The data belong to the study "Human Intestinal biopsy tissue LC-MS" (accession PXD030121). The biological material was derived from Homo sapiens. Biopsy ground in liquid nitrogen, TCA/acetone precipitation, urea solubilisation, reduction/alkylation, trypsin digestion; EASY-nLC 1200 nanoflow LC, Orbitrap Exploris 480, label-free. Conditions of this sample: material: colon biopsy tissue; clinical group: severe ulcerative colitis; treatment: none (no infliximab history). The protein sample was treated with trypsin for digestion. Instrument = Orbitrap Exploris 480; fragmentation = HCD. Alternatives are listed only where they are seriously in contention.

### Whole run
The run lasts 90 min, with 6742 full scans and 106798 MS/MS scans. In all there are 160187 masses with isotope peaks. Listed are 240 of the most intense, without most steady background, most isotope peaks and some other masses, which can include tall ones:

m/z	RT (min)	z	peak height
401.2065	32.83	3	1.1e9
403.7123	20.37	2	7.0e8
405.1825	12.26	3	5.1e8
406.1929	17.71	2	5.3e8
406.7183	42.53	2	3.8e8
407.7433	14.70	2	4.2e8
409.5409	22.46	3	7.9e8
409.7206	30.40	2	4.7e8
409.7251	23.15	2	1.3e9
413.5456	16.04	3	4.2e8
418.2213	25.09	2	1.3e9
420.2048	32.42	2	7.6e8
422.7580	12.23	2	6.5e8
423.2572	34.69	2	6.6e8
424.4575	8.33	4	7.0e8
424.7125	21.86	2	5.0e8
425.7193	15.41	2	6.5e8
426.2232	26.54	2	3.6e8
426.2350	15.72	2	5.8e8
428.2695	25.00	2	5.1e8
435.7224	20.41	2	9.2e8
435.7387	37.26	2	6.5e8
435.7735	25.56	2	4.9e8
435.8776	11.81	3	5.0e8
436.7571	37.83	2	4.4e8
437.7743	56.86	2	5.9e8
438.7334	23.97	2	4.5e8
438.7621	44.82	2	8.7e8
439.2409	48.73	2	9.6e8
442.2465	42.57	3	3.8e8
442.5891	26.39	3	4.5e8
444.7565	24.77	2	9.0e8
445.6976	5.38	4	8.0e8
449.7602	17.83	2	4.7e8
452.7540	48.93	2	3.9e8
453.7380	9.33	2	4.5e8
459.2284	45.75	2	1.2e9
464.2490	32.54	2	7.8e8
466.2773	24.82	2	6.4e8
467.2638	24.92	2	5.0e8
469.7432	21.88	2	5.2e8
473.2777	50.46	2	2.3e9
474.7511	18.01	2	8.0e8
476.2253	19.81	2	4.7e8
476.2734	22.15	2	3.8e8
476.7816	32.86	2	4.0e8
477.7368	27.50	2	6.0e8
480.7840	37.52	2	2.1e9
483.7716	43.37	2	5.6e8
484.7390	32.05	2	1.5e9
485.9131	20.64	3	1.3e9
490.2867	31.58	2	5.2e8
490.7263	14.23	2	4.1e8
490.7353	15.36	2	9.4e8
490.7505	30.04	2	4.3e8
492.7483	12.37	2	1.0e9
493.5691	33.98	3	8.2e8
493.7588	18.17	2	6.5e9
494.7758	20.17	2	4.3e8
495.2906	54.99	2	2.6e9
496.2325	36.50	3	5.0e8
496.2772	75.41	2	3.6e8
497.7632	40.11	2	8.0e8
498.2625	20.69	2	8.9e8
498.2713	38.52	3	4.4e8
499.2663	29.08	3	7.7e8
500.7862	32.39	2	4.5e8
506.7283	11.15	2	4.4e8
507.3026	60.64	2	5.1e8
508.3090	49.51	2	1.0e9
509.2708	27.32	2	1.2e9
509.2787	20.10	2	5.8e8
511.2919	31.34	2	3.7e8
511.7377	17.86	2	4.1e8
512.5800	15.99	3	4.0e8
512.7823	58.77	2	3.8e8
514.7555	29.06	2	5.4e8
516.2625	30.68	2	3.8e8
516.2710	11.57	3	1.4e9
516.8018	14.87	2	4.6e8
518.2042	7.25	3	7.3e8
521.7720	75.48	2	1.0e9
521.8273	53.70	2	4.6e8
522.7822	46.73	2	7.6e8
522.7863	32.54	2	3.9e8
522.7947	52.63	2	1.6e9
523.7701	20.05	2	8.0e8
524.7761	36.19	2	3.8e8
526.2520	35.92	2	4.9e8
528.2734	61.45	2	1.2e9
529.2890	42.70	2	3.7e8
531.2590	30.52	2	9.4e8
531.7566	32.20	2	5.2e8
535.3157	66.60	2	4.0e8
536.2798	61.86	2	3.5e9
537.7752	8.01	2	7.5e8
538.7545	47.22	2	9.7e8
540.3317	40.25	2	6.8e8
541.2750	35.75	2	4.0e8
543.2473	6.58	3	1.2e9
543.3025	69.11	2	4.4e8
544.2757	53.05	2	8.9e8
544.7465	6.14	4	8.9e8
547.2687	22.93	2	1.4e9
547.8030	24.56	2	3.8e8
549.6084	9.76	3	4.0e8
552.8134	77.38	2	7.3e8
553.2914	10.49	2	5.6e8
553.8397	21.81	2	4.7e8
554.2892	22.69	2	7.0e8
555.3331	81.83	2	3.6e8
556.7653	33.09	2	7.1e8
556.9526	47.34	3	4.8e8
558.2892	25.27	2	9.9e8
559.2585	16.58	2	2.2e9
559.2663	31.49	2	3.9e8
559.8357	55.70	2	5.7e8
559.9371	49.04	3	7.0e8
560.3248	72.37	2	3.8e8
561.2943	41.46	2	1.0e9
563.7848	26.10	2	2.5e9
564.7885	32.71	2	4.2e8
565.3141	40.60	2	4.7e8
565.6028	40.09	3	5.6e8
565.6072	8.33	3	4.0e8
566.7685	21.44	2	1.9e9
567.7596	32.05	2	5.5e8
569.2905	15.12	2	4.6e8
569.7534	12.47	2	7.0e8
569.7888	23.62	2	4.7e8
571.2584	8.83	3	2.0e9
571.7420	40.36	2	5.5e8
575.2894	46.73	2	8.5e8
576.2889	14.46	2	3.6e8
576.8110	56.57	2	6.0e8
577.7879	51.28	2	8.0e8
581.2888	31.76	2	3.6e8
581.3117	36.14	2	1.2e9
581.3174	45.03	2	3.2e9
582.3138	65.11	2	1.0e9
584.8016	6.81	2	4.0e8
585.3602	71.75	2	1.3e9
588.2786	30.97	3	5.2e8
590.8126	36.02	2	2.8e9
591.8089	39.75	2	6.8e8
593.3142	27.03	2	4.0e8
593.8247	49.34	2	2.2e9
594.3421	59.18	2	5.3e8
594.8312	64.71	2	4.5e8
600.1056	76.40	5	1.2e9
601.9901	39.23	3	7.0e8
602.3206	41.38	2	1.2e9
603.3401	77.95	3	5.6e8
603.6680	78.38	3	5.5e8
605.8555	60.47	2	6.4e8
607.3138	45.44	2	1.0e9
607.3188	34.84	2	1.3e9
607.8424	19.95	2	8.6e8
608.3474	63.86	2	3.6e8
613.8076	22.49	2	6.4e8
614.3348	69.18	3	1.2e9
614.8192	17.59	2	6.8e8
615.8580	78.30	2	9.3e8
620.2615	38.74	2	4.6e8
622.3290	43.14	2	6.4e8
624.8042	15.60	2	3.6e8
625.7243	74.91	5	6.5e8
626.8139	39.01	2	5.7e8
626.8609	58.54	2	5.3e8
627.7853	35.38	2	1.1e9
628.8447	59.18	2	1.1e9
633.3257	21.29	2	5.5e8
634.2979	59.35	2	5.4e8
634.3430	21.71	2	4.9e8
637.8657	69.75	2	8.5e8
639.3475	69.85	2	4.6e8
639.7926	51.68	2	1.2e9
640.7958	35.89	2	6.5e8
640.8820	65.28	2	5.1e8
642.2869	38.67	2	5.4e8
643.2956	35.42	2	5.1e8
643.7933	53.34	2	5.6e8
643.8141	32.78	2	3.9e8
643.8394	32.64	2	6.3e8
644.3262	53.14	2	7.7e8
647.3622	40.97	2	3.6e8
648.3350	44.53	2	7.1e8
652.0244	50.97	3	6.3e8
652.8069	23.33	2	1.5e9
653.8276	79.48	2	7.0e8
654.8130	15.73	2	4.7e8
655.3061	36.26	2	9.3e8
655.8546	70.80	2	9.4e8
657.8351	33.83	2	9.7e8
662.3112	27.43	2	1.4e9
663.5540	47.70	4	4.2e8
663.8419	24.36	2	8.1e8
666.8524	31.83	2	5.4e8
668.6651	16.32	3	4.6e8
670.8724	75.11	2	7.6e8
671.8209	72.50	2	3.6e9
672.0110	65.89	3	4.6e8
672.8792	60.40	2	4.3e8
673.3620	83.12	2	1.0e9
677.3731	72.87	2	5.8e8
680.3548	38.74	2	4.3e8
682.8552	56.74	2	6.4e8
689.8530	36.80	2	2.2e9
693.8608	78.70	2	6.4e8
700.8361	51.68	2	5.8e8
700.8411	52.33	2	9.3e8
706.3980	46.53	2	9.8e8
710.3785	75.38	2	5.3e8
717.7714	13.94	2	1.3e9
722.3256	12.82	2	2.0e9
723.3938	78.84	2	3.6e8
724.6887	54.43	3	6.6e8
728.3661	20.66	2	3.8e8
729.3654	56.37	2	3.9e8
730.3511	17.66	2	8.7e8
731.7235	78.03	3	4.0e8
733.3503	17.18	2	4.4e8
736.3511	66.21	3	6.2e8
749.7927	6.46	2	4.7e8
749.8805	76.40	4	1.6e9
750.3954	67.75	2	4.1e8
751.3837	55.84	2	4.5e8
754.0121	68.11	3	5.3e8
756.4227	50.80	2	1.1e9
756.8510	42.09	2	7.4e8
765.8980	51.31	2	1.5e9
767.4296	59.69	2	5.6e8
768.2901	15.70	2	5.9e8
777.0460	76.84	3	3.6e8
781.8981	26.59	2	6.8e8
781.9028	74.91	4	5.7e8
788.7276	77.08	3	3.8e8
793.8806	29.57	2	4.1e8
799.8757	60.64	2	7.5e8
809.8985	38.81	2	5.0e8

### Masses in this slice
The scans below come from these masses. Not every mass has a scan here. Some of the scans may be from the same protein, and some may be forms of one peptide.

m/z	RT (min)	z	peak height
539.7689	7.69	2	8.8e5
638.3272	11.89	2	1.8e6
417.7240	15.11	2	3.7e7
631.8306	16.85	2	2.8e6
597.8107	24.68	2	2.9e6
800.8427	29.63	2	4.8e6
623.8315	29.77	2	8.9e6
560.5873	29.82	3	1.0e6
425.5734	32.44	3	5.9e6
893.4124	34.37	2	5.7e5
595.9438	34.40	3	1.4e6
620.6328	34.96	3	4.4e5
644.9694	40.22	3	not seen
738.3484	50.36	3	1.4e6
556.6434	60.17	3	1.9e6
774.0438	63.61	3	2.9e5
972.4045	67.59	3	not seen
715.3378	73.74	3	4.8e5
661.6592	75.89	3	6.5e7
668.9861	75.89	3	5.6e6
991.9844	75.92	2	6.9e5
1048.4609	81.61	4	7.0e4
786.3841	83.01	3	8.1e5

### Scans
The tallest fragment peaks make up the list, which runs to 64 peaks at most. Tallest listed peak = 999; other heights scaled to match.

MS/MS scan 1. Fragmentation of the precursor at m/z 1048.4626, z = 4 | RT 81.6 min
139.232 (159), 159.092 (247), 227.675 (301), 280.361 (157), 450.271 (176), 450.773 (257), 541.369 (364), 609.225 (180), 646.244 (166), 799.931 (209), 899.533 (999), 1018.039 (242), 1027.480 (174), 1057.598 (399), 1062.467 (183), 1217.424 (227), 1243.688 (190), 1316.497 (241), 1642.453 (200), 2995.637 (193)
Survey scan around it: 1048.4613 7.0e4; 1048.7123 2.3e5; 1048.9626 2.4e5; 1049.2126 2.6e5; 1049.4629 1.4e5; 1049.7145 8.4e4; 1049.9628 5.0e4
Best candidate: GC(+57.02)HESC(+57.02)LDEEVEGQGFC(+57.02)SGPGWDPVTGWGTPNFPALLK 60%
Peak identities: 899.533 y8, 1057.598 y10, 541.369 y5, 159.092 immonium W, 1018.039 y19-18^2, 1316.497 b11, 1217.424 b10, 1243.688 y11, 609.225 b10^2, 450.271 y8^2

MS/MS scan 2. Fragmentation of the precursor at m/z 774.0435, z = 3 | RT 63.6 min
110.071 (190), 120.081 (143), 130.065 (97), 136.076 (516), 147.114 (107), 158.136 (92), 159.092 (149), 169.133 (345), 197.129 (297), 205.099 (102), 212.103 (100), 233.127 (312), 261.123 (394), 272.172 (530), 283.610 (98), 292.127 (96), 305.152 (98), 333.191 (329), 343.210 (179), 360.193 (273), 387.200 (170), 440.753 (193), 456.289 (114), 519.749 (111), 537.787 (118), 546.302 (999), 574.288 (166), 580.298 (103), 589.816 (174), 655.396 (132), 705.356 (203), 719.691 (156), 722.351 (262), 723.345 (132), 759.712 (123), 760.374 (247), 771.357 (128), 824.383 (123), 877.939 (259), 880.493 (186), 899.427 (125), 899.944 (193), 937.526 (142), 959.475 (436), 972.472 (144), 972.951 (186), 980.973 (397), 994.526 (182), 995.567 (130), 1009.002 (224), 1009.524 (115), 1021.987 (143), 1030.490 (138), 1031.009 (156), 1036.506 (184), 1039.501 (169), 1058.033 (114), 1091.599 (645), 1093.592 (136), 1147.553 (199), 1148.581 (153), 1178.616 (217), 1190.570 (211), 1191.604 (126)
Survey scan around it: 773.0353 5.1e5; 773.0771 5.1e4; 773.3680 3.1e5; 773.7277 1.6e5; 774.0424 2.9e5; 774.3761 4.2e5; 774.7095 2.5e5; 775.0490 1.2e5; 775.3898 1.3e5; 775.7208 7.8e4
Best candidate: YPVYGVQWHPEK(+43.01)APYEWK 35%
Peak identities: 136.076 immonium Y, 980.973 y15^2, 261.123 b2, 333.191 y2, 233.127 a2, 360.193 b3, 722.351 y5, 1190.570 y9, 110.071 immonium H, 719.691 y17^3, 159.092 immonium W, 1021.987 y16-17^2, 899.427 y14^2, 147.114 y1

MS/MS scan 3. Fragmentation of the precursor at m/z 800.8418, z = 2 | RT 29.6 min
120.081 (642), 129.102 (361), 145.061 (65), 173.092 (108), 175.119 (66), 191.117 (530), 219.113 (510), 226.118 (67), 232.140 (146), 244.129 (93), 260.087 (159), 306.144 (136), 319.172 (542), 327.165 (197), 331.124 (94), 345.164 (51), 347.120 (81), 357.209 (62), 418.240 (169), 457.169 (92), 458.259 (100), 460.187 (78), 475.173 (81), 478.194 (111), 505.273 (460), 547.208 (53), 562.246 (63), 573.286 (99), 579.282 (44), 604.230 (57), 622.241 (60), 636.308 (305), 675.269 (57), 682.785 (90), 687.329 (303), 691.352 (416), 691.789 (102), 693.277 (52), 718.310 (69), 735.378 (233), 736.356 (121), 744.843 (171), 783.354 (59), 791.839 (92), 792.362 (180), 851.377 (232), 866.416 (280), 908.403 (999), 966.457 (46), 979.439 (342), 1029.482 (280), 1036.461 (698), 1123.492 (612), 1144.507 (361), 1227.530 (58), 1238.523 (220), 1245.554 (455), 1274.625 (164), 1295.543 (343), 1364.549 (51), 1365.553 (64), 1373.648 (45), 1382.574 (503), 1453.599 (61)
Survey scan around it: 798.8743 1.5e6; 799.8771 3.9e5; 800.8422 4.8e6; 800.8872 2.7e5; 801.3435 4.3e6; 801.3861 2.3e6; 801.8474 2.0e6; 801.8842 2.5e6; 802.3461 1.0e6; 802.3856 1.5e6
Best candidate: FASGDSGAGC(+57.02)WSVSGR 99%
Peak identities: 908.403 y8, 1036.461 y10, 120.081 immonium F, 1123.492 y11, 319.172 y3, 191.117 a2, 219.113 b2, 1382.574 y14, 505.273 y5, 691.352 y6, 1295.543 y13, 979.439 y9, 851.377 y7, 1238.523 y12, 418.240 y4, 260.087 SGD internal, 232.140 y2, 306.144 b3, 478.194 b5, 691.789 y14^2, 331.124 ASGD internal, 244.129 VSG internal, 791.839 parent-18^2, 682.785 y14-18^2, 347.120 SGDS internal, 475.173 AGC(+57.02)W internal, 460.187 b5-18, 718.310 y15-18^2, 226.118 VSG-18 internal, 175.119 y1, 145.061 SG internal, 1365.553 y14-17, 562.246 y11^2, 1453.599 y15, 622.241 b7, 675.269 b8-18, 604.230 b7-18, 693.277 b8

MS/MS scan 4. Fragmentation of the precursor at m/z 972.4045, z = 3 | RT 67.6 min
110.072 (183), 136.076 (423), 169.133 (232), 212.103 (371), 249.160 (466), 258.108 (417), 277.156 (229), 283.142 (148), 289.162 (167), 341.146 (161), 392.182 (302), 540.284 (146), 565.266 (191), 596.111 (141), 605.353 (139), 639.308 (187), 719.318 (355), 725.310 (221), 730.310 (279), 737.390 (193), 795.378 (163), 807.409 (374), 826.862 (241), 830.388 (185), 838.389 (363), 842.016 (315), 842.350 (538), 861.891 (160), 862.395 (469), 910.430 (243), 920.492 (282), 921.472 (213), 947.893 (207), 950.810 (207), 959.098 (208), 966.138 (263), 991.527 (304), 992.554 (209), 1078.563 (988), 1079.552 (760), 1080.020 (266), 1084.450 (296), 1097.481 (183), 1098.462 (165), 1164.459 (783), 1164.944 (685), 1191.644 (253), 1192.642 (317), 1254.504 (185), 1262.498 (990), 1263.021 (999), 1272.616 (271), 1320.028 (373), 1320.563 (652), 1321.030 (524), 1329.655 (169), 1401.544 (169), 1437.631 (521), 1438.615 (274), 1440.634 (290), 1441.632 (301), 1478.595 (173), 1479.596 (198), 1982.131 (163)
Best candidate: IYDPVC(+57.02)GTDGNTYPNEC(+57.02)VLC(+57.02)FENR with a sodium ion in place of a proton (+21.982 Da); the site is not settled 40%
Peak identities: 1262.498 y21^2, 1164.459 y19^2, 842.350 y13-18^2, 1437.631 y11, 249.160 a2, 136.076 immonium Y, 1320.028 y22^2, 838.389 y6, 719.318 y11^2, 842.016 y21^3, 392.182 b3, 1084.450 y18^2, 730.310 b6-18, 277.156 b2, 725.310 y5, 1479.596 b13 13C, 565.266 y4, 1097.481 y8, 1478.595 b13, 1401.544 y23^2, 289.162 y2, 341.146 PNE internal, 283.142 y4^2

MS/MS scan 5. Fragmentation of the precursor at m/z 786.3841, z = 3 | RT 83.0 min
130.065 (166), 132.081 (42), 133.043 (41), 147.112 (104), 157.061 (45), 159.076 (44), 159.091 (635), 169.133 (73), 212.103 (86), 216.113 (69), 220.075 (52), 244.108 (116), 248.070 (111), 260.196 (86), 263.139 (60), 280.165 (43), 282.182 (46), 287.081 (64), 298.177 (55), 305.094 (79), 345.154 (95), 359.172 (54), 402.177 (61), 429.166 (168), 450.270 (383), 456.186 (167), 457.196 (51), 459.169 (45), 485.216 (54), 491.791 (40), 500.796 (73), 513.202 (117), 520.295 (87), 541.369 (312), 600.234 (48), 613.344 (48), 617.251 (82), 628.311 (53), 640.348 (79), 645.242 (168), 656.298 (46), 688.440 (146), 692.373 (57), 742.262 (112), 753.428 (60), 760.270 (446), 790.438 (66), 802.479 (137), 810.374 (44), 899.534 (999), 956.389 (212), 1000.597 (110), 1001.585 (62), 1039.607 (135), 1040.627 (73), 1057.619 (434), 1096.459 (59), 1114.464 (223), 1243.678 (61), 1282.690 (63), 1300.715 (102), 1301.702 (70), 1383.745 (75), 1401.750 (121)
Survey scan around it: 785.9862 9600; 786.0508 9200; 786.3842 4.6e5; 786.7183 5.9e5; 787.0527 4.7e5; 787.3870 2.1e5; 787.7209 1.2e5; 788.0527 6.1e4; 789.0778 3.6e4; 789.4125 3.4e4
Best candidate: C(+57.02)SGPGWDPVTGWGTPNFPALLK 99%
Peak identities: 899.534 y8, 159.091 immonium W, 760.270 b7, 1057.619 y10, 450.270 y8^2, 541.369 y5, 1114.464 b11, 956.389 b9, 645.242 b6, 456.186 PGWD internal, 688.440 y6, 802.479 y7, 1039.607 y10-18, 1401.750 y13, 244.108 GW internal, 742.262 b7-18, 248.070 b2, 1000.597 y9, 147.112 y1, 1300.715 y12, 345.154 TGW internal, 520.295 y10-18^2, 260.196 y2, 212.103 PN internal, 617.251 a6, 640.348 PNFPAL internal, 305.094 b3, 1383.745 y13-18, 500.796 y9^2, 216.113 GW-28 internal, 790.438 y15-18^2, 287.081 b3-18, 1282.690 y12-18, 1243.678 y11, 402.177 TGWG internal, 1096.459 b11-18, 692.373 y13-18^2, 298.177 PVT internal, 359.172 PNF internal, 220.075 a2, 613.344 y11-18^2, 282.182 PAL internal, 459.169 b5, 159.076 TG internal, 280.165 PVT-18 internal, 133.043 a1, 491.791 y9-18^2

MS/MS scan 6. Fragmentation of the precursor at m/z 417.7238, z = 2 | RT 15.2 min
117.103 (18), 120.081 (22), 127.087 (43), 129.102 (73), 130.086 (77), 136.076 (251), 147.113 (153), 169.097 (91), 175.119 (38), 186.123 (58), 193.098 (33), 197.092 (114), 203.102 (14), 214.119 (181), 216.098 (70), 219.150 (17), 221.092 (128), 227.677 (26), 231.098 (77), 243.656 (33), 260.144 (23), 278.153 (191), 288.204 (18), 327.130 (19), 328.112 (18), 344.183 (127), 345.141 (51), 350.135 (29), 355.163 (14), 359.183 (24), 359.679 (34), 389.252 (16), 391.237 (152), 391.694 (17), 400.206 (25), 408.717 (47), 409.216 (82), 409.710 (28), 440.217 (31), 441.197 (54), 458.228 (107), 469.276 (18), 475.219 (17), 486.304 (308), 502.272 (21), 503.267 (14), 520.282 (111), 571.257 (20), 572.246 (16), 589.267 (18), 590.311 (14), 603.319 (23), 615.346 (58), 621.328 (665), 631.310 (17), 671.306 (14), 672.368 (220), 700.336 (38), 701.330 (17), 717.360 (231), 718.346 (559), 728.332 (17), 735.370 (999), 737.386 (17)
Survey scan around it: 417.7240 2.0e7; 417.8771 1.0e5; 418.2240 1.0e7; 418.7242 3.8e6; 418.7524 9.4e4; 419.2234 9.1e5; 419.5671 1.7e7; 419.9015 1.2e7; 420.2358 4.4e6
Best candidate: VNTELMK 99%
Peak identities: 735.370 y6, 621.328 y5, 718.346 y6-17, 717.360 y6-18, 278.153 y2, 214.119 b2, 147.113 y1, 391.237 y3, 344.183 TEL internal, 197.092 b2-17, 520.282 y4, 458.228 NTEL internal, 130.086 y1-17, 231.098 TE internal, 129.102 y1-18, 216.098 NT internal, 186.123 a2, 345.141 NTE internal, 408.717 parent-18^2, 359.679 y6-17^2, 359.183 y6-18^2, 603.319 y5-18, 260.144 y2-18, 502.272 y4-18, 327.130 NTE-18 internal, 475.219 TELM internal, 671.306 b6-17, 203.102 TE-28 internal

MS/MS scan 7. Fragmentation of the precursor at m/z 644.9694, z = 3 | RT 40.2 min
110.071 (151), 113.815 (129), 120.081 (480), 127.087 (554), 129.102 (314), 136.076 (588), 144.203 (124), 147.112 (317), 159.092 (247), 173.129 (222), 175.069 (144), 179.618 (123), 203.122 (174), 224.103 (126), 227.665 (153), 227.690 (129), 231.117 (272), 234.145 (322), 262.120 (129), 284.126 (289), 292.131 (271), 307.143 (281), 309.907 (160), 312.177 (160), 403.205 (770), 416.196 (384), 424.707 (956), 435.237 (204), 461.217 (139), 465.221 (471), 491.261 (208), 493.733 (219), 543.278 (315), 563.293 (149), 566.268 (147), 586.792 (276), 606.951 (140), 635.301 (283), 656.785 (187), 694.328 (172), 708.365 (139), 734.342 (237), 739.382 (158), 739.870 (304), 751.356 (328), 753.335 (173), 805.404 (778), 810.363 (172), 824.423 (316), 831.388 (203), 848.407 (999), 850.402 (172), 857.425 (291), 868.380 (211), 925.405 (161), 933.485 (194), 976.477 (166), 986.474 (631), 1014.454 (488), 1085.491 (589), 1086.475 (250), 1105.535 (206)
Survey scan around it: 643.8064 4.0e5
Best candidate: MGLGHEQGFGAPC(+57.02)LK(+43.01)C(+57.02)K 90%
Peak identities: 848.407 y6, 424.707 y6^2, 1085.491 b11, 1014.454 b10, 120.081 immonium F, 416.196 y6-17^2, 751.356 y5, 147.112 y1, 129.102 y1-18, 307.143 y2, 734.342 y5-17, 831.388 y6-17, 753.335 b7, 810.363 b8, 976.477 y8, 110.071 immonium H, 461.217 y3-17, 262.120 GFG internal

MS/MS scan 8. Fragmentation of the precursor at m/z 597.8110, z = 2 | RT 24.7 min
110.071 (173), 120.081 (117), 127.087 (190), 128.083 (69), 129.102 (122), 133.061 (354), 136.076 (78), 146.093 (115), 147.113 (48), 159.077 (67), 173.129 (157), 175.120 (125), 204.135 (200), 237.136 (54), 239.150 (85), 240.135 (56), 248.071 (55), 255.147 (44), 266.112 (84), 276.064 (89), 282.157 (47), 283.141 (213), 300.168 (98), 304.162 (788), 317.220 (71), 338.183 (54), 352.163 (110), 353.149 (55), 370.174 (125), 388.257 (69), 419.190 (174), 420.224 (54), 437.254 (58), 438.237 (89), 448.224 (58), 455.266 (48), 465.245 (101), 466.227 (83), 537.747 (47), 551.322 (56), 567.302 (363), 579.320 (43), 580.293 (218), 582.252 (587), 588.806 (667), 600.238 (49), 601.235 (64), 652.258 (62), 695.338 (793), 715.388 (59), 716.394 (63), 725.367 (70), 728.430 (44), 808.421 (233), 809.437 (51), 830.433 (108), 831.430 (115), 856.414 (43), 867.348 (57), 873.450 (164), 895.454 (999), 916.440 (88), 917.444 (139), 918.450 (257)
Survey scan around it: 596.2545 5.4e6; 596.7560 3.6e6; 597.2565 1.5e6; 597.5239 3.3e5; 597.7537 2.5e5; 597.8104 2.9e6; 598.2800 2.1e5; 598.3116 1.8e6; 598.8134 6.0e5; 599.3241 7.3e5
Best candidate: QK(+43.01)SILYDER 85%
Peak identities: 895.454 y7, 695.338 y5, 304.162 y2, 588.806 parent-18^2, 582.252 y4, 808.421 y6, 283.141 b2-17, 419.190 y3, 873.450 b7-18, 370.174 b3-17, 175.120 y1, 300.168 b2, 136.076 immonium Y, 282.157 b2-18

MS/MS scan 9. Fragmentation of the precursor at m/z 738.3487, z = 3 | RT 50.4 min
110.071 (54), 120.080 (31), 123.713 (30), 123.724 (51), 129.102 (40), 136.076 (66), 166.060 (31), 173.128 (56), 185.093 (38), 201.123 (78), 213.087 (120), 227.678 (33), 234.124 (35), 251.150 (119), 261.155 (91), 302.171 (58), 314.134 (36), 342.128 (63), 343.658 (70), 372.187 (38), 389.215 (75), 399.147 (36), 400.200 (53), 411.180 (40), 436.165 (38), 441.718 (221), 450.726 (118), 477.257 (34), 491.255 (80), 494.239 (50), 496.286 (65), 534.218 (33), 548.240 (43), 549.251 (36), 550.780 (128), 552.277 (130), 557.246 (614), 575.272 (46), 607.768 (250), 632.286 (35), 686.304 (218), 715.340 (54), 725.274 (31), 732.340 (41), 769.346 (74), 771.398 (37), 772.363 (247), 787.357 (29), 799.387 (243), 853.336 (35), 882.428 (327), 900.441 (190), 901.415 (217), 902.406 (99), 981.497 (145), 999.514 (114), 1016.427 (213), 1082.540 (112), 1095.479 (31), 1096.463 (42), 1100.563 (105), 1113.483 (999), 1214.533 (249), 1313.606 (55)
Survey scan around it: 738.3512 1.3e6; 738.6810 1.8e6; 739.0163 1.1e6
Best candidate: LHC(+57.02)FQLTVTPDEGYYQGGK 99%
Peak identities: 1113.483 y10, 557.246 y10^2, 882.428 b7-18, 607.768 y11^2, 1214.533 y11, 772.363 y7, 799.387 b6, 441.718 b7-18^2, 686.304 b5, 901.415 y8, 1016.427 y9, 900.441 b7, 981.497 b8-18, 552.277 y5, 550.780 b9^2, 213.087 PD internal, 251.150 b2, 450.726 b7^2, 999.514 b8, 1082.540 b9-18, 1100.563 b9, 261.155 y3, 491.255 b8-18^2, 201.123 TV internal, 389.215 y4, 343.658 b5^2, 136.076 immonium Y, 342.128 PDE internal, 302.171 TVT internal, 173.128 TV-28 internal, 1313.606 y12, 110.071 immonium H, 715.340 y6, 400.200 b6^2, 548.240 y10-18^2, 1096.463 y10-17, 732.340 parent-18^3, 129.102 y1-18, 411.180 b3, 436.165 C(+57.02)FQ internal, 185.093 PD-28 internal, 372.187 y4-17, 771.398 a6, 549.251 C(+57.02)FQL internal, 314.134 TPD internal, 725.274 PDEGYY internal, 120.080 immonium F, 1095.479 y10-18

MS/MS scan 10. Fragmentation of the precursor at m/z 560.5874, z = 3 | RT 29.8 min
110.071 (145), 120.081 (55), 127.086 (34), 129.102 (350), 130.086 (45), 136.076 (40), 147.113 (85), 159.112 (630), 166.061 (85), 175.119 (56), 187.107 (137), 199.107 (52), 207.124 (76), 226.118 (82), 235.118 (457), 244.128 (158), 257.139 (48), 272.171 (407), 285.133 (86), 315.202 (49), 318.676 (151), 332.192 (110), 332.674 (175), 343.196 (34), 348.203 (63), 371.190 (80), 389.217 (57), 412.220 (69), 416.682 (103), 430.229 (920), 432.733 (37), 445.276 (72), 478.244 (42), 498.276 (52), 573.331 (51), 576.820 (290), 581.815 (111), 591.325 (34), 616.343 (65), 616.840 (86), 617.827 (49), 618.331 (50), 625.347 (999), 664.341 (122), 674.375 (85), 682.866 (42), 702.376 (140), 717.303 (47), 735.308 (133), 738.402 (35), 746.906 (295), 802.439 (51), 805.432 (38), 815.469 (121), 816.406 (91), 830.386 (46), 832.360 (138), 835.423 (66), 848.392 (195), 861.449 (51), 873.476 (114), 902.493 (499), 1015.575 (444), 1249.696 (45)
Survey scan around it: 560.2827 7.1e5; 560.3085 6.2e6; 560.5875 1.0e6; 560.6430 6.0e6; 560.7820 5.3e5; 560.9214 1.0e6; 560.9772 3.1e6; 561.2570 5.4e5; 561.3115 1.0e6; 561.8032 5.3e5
Best candidate: YEHASFIPSC(+57.02)TPDR 60%
Peak identities: 848.392 b7, 110.071 immonium H, 832.360 y7, 735.308 b6, 416.682 y7^2, 175.119 y1, 120.081 immonium F, 717.303 b6-18, 830.386 b7-18, 136.076 immonium Y
Probable second peptide in the scan: SVKDPHLSLEQLGQK, charge 3, m/z 560.31; its peaks: 147.113 y1, 187.107 b2, 315.202 b3, 332.192 y3, 430.229 b4, 445.276 y4, 573.331 y5, 664.341 b6, 702.376 y6, 902.493 y8, 1015.575 y9

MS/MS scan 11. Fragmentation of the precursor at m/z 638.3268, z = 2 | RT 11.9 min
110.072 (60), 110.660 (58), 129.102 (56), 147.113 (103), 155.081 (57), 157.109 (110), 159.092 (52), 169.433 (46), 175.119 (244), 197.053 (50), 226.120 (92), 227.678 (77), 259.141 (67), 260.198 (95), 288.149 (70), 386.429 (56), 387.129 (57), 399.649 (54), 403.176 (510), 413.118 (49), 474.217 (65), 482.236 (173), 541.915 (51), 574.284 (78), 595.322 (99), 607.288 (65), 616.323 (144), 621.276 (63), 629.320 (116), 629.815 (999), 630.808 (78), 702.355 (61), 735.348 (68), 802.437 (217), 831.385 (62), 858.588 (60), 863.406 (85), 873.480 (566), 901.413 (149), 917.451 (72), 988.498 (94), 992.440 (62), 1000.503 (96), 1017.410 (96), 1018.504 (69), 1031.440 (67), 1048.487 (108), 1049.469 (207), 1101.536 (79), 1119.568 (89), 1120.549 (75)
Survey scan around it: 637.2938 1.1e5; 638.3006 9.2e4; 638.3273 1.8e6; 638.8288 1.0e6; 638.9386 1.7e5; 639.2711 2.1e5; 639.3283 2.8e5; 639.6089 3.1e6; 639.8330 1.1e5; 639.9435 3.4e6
Best candidate: RMDAPTSAAVTR 99%
Peak identities: 629.815 parent-17^2, 873.480 y9, 403.176 b3, 175.119 y1, 802.437 y8, 901.413 b9, 629.320 parent-18^2, 157.109 y1-18, 1000.503 b10, 988.498 y10, 1119.568 y11, 1101.536 b11, 288.149 b2, 259.141 y2-17, 474.217 b4

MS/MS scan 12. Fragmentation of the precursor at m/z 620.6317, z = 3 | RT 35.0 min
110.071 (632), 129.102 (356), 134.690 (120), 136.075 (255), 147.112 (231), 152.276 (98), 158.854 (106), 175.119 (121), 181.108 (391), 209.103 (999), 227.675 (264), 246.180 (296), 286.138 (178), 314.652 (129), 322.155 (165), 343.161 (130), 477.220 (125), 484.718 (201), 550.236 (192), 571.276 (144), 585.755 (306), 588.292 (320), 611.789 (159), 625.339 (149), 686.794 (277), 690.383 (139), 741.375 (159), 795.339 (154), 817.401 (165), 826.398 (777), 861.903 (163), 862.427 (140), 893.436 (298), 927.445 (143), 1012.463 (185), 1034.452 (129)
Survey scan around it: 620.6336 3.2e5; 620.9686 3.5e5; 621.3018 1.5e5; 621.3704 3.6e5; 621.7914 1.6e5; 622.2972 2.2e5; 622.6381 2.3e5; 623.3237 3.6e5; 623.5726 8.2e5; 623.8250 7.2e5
Best candidate: HAPGAHGGPGEMAAMIEVK 99%
Peak identities: 209.103 b2, 826.398 y17^2, 110.071 immonium H, 181.108 a2, 129.102 y1-18, 588.292 y11^2, 585.755 b13^2, 246.180 y2, 686.794 b15^2, 147.112 y1, 484.718 b11^2, 550.236 b12^2, 286.138 b6^2, 817.401 y17-18^2, 861.903 y18^2, 571.276 b6, 690.383 y6, 343.161 b8^2, 314.652 b7^2, 477.220 PGAHGG internal

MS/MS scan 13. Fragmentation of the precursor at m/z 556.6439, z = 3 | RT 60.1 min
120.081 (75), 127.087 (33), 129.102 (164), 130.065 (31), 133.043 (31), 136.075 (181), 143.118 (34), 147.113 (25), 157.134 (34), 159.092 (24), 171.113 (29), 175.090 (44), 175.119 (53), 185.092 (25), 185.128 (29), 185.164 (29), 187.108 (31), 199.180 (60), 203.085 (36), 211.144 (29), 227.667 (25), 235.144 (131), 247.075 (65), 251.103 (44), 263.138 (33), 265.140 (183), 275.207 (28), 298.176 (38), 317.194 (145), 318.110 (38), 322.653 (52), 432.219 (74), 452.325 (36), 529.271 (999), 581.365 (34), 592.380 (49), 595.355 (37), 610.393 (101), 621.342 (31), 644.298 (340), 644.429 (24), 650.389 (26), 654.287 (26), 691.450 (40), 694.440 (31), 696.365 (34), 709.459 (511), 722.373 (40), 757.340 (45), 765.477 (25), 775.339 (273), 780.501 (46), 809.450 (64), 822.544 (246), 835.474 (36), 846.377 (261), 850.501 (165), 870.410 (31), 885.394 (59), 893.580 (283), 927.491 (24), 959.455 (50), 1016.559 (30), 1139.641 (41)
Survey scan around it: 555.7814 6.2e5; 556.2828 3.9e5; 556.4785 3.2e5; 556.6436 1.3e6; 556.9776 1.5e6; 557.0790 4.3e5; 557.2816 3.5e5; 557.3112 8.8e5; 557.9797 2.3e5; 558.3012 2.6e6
Best candidate: KPLIGTVLAMDPDAAR 99%
Peak identities: 529.271 y5, 709.459 b7, 644.298 y6, 893.580 b9, 775.339 y7, 846.377 y8, 822.544 b8, 265.140 y5^2, 317.194 y3, 610.393 b6, 432.219 y4, 247.075 MD internal, 175.119 y1, 322.653 y6^2, 959.455 y9, 592.380 b6-18, 175.090 AM-28 internal, 1139.641 b11, 691.450 b7-18, 318.110 AMD internal, 452.325 b4, 203.085 AM internal, 143.118 IG-28 internal, 581.365 PLIGTV internal, 157.134 LA-28 internal, 211.144 PL internal, 185.128 LA internal, 171.113 IG internal

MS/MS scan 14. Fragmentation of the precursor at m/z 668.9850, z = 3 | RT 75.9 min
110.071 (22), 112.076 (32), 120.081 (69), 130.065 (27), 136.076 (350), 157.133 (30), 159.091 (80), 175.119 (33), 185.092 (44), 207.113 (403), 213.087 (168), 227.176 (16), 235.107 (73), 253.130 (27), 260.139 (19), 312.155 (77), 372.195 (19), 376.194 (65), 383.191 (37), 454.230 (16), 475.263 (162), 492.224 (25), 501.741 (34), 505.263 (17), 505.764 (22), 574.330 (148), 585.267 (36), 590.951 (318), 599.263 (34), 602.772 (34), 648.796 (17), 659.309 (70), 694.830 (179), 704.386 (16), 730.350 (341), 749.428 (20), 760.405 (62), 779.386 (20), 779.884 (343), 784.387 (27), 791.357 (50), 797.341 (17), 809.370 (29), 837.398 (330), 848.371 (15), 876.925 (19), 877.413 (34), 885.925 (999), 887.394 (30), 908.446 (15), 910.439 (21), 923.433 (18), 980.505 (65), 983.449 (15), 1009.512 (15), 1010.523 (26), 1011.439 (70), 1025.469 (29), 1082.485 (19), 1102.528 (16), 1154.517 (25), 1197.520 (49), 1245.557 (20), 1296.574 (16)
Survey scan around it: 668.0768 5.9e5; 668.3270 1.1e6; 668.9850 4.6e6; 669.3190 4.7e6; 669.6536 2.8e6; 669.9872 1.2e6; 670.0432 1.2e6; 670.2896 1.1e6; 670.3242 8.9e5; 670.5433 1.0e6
Best candidate: AYPDVAALSDGYWVVSNR plus a sodium ion in place of a proton (+21.982 Da), site not determined 90%
Peak identities: 885.925 y16^2, 207.113 a2, 136.076 immonium Y, 779.884 y14^2, 730.350 y13^2, 837.398 y15^2, 590.951 y16^3, 694.830 y12^2, 213.087 PD internal, 475.263 y4, 574.330 y5, 159.091 immonium W, 312.155 PDV internal, 235.107 b2, 659.309 y11^2, 376.194 y3, 980.505 y8, 760.405 y6, 185.092 PD-28 internal, 383.191 PDVA internal, 877.413 y16-17^2, 602.772 y10^2, 175.119 y1, 372.195 y6-17^2, 1082.485 b11, 876.925 y16-18^2, 454.230 PDVAA internal

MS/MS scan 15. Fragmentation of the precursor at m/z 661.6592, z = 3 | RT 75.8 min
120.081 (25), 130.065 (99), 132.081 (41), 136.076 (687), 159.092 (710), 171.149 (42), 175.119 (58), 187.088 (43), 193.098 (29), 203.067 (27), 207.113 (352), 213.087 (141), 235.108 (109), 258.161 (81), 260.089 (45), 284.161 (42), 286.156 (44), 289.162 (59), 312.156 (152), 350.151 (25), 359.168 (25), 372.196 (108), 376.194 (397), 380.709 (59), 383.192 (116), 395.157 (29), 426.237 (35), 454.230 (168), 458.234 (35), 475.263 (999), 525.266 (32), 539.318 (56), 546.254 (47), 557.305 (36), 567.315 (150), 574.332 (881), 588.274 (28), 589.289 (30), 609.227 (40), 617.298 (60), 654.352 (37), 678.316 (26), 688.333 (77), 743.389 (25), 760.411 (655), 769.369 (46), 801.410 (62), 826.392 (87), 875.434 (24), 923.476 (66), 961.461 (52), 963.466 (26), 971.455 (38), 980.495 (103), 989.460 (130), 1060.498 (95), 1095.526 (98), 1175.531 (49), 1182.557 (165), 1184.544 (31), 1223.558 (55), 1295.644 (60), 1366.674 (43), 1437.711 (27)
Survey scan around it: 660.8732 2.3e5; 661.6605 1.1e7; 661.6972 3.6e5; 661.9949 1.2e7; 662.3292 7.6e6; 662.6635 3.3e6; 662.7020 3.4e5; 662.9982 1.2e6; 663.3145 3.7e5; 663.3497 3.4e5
Compared with scan 14, this peptide measures about 21.98 Da lighter. Recurring here: scan 14's b2, y1, y3, y4, y5, y6 and y8. Shifted by that mass: scan 14's b11 to 1060.498.
Best candidate: AYPDVAALSDGYWVVSNR 99%
Peak identities: 475.263 y4, 574.332 y5, 159.092 immonium W, 136.076 immonium Y, 760.411 y6, 376.194 y3, 207.113 a2, 454.230 PDVAA internal, 1182.557 y10, 312.156 PDV internal, 567.315 PDVAAL internal, 213.087 PD internal, 383.192 PDVA internal, 235.108 b2, 372.196 y6-17^2, 980.495 y8, 1095.526 y9, 1060.498 b11, 258.161 WV-28 internal, 688.333 b7, 923.476 y7, 801.410 b8, 1295.644 y11, 617.298 b6, 380.709 y6^2, 289.162 y2, 175.119 y1, 1223.558 b12, 546.254 b5, 260.089 SDG internal, 286.156 WV internal, 1366.674 y12, 557.305 y5-17, 458.234 y4-17, 1437.711 y13, 203.067 SD internal, 963.466 y8-17, 743.389 y6-17, 359.168 y3-17, 350.151 YW internal

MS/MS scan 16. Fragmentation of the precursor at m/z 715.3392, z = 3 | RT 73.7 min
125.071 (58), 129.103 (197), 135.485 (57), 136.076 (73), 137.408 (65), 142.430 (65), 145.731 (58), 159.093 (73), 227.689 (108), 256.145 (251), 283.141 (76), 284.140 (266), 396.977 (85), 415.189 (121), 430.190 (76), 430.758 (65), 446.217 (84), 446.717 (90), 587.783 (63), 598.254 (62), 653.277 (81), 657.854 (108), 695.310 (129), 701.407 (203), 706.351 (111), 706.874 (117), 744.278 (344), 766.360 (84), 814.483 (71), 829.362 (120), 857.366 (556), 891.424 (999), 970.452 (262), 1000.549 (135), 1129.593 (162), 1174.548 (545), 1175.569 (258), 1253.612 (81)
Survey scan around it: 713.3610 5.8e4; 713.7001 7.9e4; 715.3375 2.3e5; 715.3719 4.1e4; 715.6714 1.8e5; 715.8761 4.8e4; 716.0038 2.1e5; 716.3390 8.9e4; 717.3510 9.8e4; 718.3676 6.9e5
Best candidate: LDHSMC(+57.02)IIPWPVTC(+57.02)ASEK 90%
Peak identities: 891.424 y8, 857.366 b7, 1174.548 y10, 744.278 b6, 284.140 PW internal, 970.452 b8, 256.145 PW-28 internal, 129.103 y1-18, 695.310 y6, 446.717 y8^2 13C, 446.217 y8^2, 159.093 immonium W, 587.783 y10^2

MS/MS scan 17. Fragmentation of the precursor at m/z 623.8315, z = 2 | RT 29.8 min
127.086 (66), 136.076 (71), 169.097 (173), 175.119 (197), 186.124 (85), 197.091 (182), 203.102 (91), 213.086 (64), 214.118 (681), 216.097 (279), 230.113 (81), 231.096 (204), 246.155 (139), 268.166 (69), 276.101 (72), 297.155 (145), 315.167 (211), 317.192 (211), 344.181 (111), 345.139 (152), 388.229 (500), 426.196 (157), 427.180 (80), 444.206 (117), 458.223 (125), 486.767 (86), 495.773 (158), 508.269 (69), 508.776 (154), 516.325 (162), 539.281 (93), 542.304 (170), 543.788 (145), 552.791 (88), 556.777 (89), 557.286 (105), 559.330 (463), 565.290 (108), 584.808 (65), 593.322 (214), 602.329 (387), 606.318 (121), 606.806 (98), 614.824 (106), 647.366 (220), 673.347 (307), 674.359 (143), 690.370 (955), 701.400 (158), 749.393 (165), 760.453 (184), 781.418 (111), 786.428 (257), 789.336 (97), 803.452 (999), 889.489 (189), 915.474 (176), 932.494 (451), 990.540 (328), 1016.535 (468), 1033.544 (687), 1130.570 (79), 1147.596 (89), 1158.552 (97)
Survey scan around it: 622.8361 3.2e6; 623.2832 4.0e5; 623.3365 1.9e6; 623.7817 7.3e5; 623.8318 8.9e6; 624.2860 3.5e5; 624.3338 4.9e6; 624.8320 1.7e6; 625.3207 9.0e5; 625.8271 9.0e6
Against scan 6, this peptide measures about 412.22 Da heavier. Shared peaks include scan 6's b2. Moved by the same mass: that scan's y1 to 559.330 (y5 here), y2 to 690.370 (y6 here), y3 to 803.452 (y7 here), y4 to 932.494 (y8 here), y5 to 1033.544 (y9 here).
Best candidate: VNTELMK(+43.01)AAAR 90%
Peak identities: 803.452 y7, 690.370 y6, 1033.544 y9, 214.118 b2, 388.229 y4, 559.330 y5, 932.494 y8, 673.347 y6-17, 216.097 NT internal, 786.428 y7-17, 317.192 y3, 315.167 b3, 231.096 TE internal, 175.119 y1, 197.091 b2-17, 915.474 y8-17, 542.304 y5-17, 426.196 b4-18, 345.139 NTE internal, 297.155 b3-18, 246.155 y2, 458.223 NTEL internal, 444.206 b4, 344.181 TEL internal, 565.290 y10-18^2, 614.824 parent-18^2, 557.286 b5, 539.281 b5-18, 203.102 TE-28 internal, 1147.596 y10, 186.124 a2, 427.180 b4-17, 1130.570 y10-17, 508.269 y9-18^2, 213.086 TE-18 internal

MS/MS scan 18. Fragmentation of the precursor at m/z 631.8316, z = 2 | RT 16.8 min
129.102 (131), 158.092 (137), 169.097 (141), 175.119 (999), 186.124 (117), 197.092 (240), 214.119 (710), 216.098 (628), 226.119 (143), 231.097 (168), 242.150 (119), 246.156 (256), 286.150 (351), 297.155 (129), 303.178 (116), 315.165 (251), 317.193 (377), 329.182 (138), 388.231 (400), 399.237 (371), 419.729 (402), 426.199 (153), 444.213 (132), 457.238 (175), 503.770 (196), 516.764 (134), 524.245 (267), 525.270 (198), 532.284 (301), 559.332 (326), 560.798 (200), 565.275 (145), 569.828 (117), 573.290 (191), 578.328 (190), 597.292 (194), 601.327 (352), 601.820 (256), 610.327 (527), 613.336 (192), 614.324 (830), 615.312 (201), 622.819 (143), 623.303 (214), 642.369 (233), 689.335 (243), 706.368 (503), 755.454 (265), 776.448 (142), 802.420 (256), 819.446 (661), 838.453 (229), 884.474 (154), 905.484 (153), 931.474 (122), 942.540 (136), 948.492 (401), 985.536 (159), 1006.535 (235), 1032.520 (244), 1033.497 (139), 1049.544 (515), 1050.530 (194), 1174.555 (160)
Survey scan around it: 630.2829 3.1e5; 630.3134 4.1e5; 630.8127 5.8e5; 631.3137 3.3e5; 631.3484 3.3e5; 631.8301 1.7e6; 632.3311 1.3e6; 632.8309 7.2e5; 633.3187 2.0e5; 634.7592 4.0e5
Relative to scan 17, this peptide measures about 16.00 Da heavier. The peaks in common include that scan's b2, b3, b4, y1, y2, y3, y4 and y5. Shifted by that mass: scan 17's y6 to 706.368, y7 to 819.446, y8 to 948.492, y9 to 1049.544.
Best candidate: VNTELM(+15.99)K(+43.01)AAAR 90%
Peak identities: 175.119 y1, 214.119 b2, 819.446 y7, 216.098 NT internal, 1049.544 y9, 706.368 y6, 948.492 y8, 388.231 y4, 317.193 y3, 559.332 y5, 755.454 y7-64, 802.420 y7-17, 246.156 y2, 315.165 b3, 1032.520 y9-17, 689.335 y6-17, 197.092 b2-17, 642.369 y6-64, 525.270 y9^2, 573.290 y10-18^2, 231.097 TE internal, 985.536 y9-64, 426.199 b4-18, 622.819 parent-18^2, 158.092 y1-17, 516.764 y9-17^2, 444.213 b4, 297.155 b3-18, 931.474 y8-17, 186.124 a2

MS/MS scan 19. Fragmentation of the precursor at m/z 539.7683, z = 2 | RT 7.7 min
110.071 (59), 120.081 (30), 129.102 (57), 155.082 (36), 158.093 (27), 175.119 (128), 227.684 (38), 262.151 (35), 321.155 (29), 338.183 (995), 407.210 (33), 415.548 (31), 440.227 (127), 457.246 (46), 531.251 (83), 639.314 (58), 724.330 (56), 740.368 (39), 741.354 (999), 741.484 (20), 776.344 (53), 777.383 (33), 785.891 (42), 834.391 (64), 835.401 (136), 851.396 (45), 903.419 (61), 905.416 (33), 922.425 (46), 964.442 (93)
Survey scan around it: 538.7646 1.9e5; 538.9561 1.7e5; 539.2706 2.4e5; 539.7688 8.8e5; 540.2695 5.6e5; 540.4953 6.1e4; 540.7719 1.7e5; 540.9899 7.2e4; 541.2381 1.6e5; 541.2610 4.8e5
Best candidate: RAPDSVDYR 99%
Peak identities: 741.354 b7, 338.183 y2, 175.119 y1, 440.227 b4, 531.251 parent-17^2, 639.314 y5, 724.330 b7-17, 922.425 y8, 851.396 y7, 905.416 y8-17, 321.155 y2-17, 158.093 y1-17

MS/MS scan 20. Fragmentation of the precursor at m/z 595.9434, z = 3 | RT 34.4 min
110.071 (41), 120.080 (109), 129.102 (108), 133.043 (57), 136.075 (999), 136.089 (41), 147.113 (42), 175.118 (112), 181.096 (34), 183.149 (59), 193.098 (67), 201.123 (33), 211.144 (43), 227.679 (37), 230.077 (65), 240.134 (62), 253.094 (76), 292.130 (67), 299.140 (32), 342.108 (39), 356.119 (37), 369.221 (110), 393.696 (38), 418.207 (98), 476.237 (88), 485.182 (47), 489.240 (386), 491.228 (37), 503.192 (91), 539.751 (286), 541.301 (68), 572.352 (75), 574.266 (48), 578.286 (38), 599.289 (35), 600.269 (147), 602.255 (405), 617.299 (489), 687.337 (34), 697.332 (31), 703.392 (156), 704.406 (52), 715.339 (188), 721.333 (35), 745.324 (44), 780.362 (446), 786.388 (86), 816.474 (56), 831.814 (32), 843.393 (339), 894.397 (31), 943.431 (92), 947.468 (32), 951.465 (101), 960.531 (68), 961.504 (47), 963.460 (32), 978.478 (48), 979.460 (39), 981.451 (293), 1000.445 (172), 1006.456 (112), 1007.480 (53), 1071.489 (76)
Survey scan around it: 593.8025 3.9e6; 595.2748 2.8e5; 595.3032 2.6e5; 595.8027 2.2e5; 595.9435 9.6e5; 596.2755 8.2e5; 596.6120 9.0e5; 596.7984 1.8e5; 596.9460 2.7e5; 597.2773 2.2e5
Best candidate: DHSYVIAGYYQANER 99%
Peak identities: 136.075 immonium Y, 617.299 y5, 780.362 y6, 602.255 b5, 489.240 y4, 843.393 b8, 715.339 b6, 1000.445 y8, 600.269 y5-17, 175.118 y1, 1006.456 b9, 418.207 y3, 943.431 y7, 503.192 b4, 786.388 b7, 253.094 b2, 1071.489 y9, 292.130 YQ internal, 485.182 b4-18, 110.071 immonium H, 393.696 b7^2, 599.289 y5-18, 697.332 b6-18

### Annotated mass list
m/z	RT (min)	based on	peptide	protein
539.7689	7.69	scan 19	RAPDSVDYR	CTSK
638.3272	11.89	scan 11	RMDAPTSAAVTR	AKR7A3 (or a close relative)
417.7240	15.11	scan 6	VNTELMK	TPP1
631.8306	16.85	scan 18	VNTELM(+15.99)K(+43.01)AAAR	TPP1
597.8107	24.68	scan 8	QK(+43.01)SILYDER	PSMA2
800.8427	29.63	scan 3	FASGDSGAGC(+57.02)WSVSGR	TPP1
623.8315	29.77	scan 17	VNTELMK(+43.01)AAAR	TPP1
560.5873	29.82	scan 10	YEHASFIPSC(+57.02)TPDR (uncertain)	RABEPK, if the peptide is right
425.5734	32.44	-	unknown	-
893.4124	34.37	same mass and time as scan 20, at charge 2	DHSYVIAGYYQANER	EMC8
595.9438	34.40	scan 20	DHSYVIAGYYQANER	EMC8
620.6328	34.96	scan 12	HAPGAHGGPGEMAAMIEVK	CDH5
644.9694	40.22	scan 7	MGLGHEQGFGAPC(+57.02)LK(+43.01)C(+57.02)K	TES
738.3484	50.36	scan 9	LHC(+57.02)FQLTVTPDEGYYQGGK	UBE2F
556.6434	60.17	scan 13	KPLIGTVLAMDPDAAR	CDH5
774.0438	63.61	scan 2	YPVYGVQWHPEK(+43.01)APYEWK (only a guess)	GGH, if the peptide is right
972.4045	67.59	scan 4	IYDPVC(+57.02)GTDGNTYPNEC(+57.02)VLC(+57.02)FENR with a sodium ion in place of a proton (+21.982 Da) (unlocalised) (only a guess)	SPINK1, if the peptide is right
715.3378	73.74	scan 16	LDHSMC(+57.02)IIPWPVTC(+57.02)ASEK	RABEPK
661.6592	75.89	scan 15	AYPDVAALSDGYWVVSNR	TPP1
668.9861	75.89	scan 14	AYPDVAALSDGYWVVSNR, carrying a sodium ion in place of a proton (+21.982 Da) at an undetermined site	TPP1
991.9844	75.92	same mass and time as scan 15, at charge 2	AYPDVAALSDGYWVVSNR	TPP1
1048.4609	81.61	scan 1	GC(+57.02)HESC(+57.02)LDEEVEGQGFC(+57.02)SGPGWDPVTGWGTPNFPALLK (uncertain)	TPP1, if the peptide is right
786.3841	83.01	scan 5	C(+57.02)SGPGWDPVTGWGTPNFPALLK	TPP1

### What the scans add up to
- Scans 3, 5, 6, 14, 15, 17 and 18: 5 peptides of Tripeptidyl-peptidase 1 (TPP1, O14773). These scans cover residues 340-350, 356-371, 448-465 and 537-558 of its 563 residues. Scan 1 may belong here too.
- Scans 12 and 13: 2 peptides of Cadherin-5 (CDH5, P33151). These scans cover residues 387-402 and 694-712 of its 784 residues.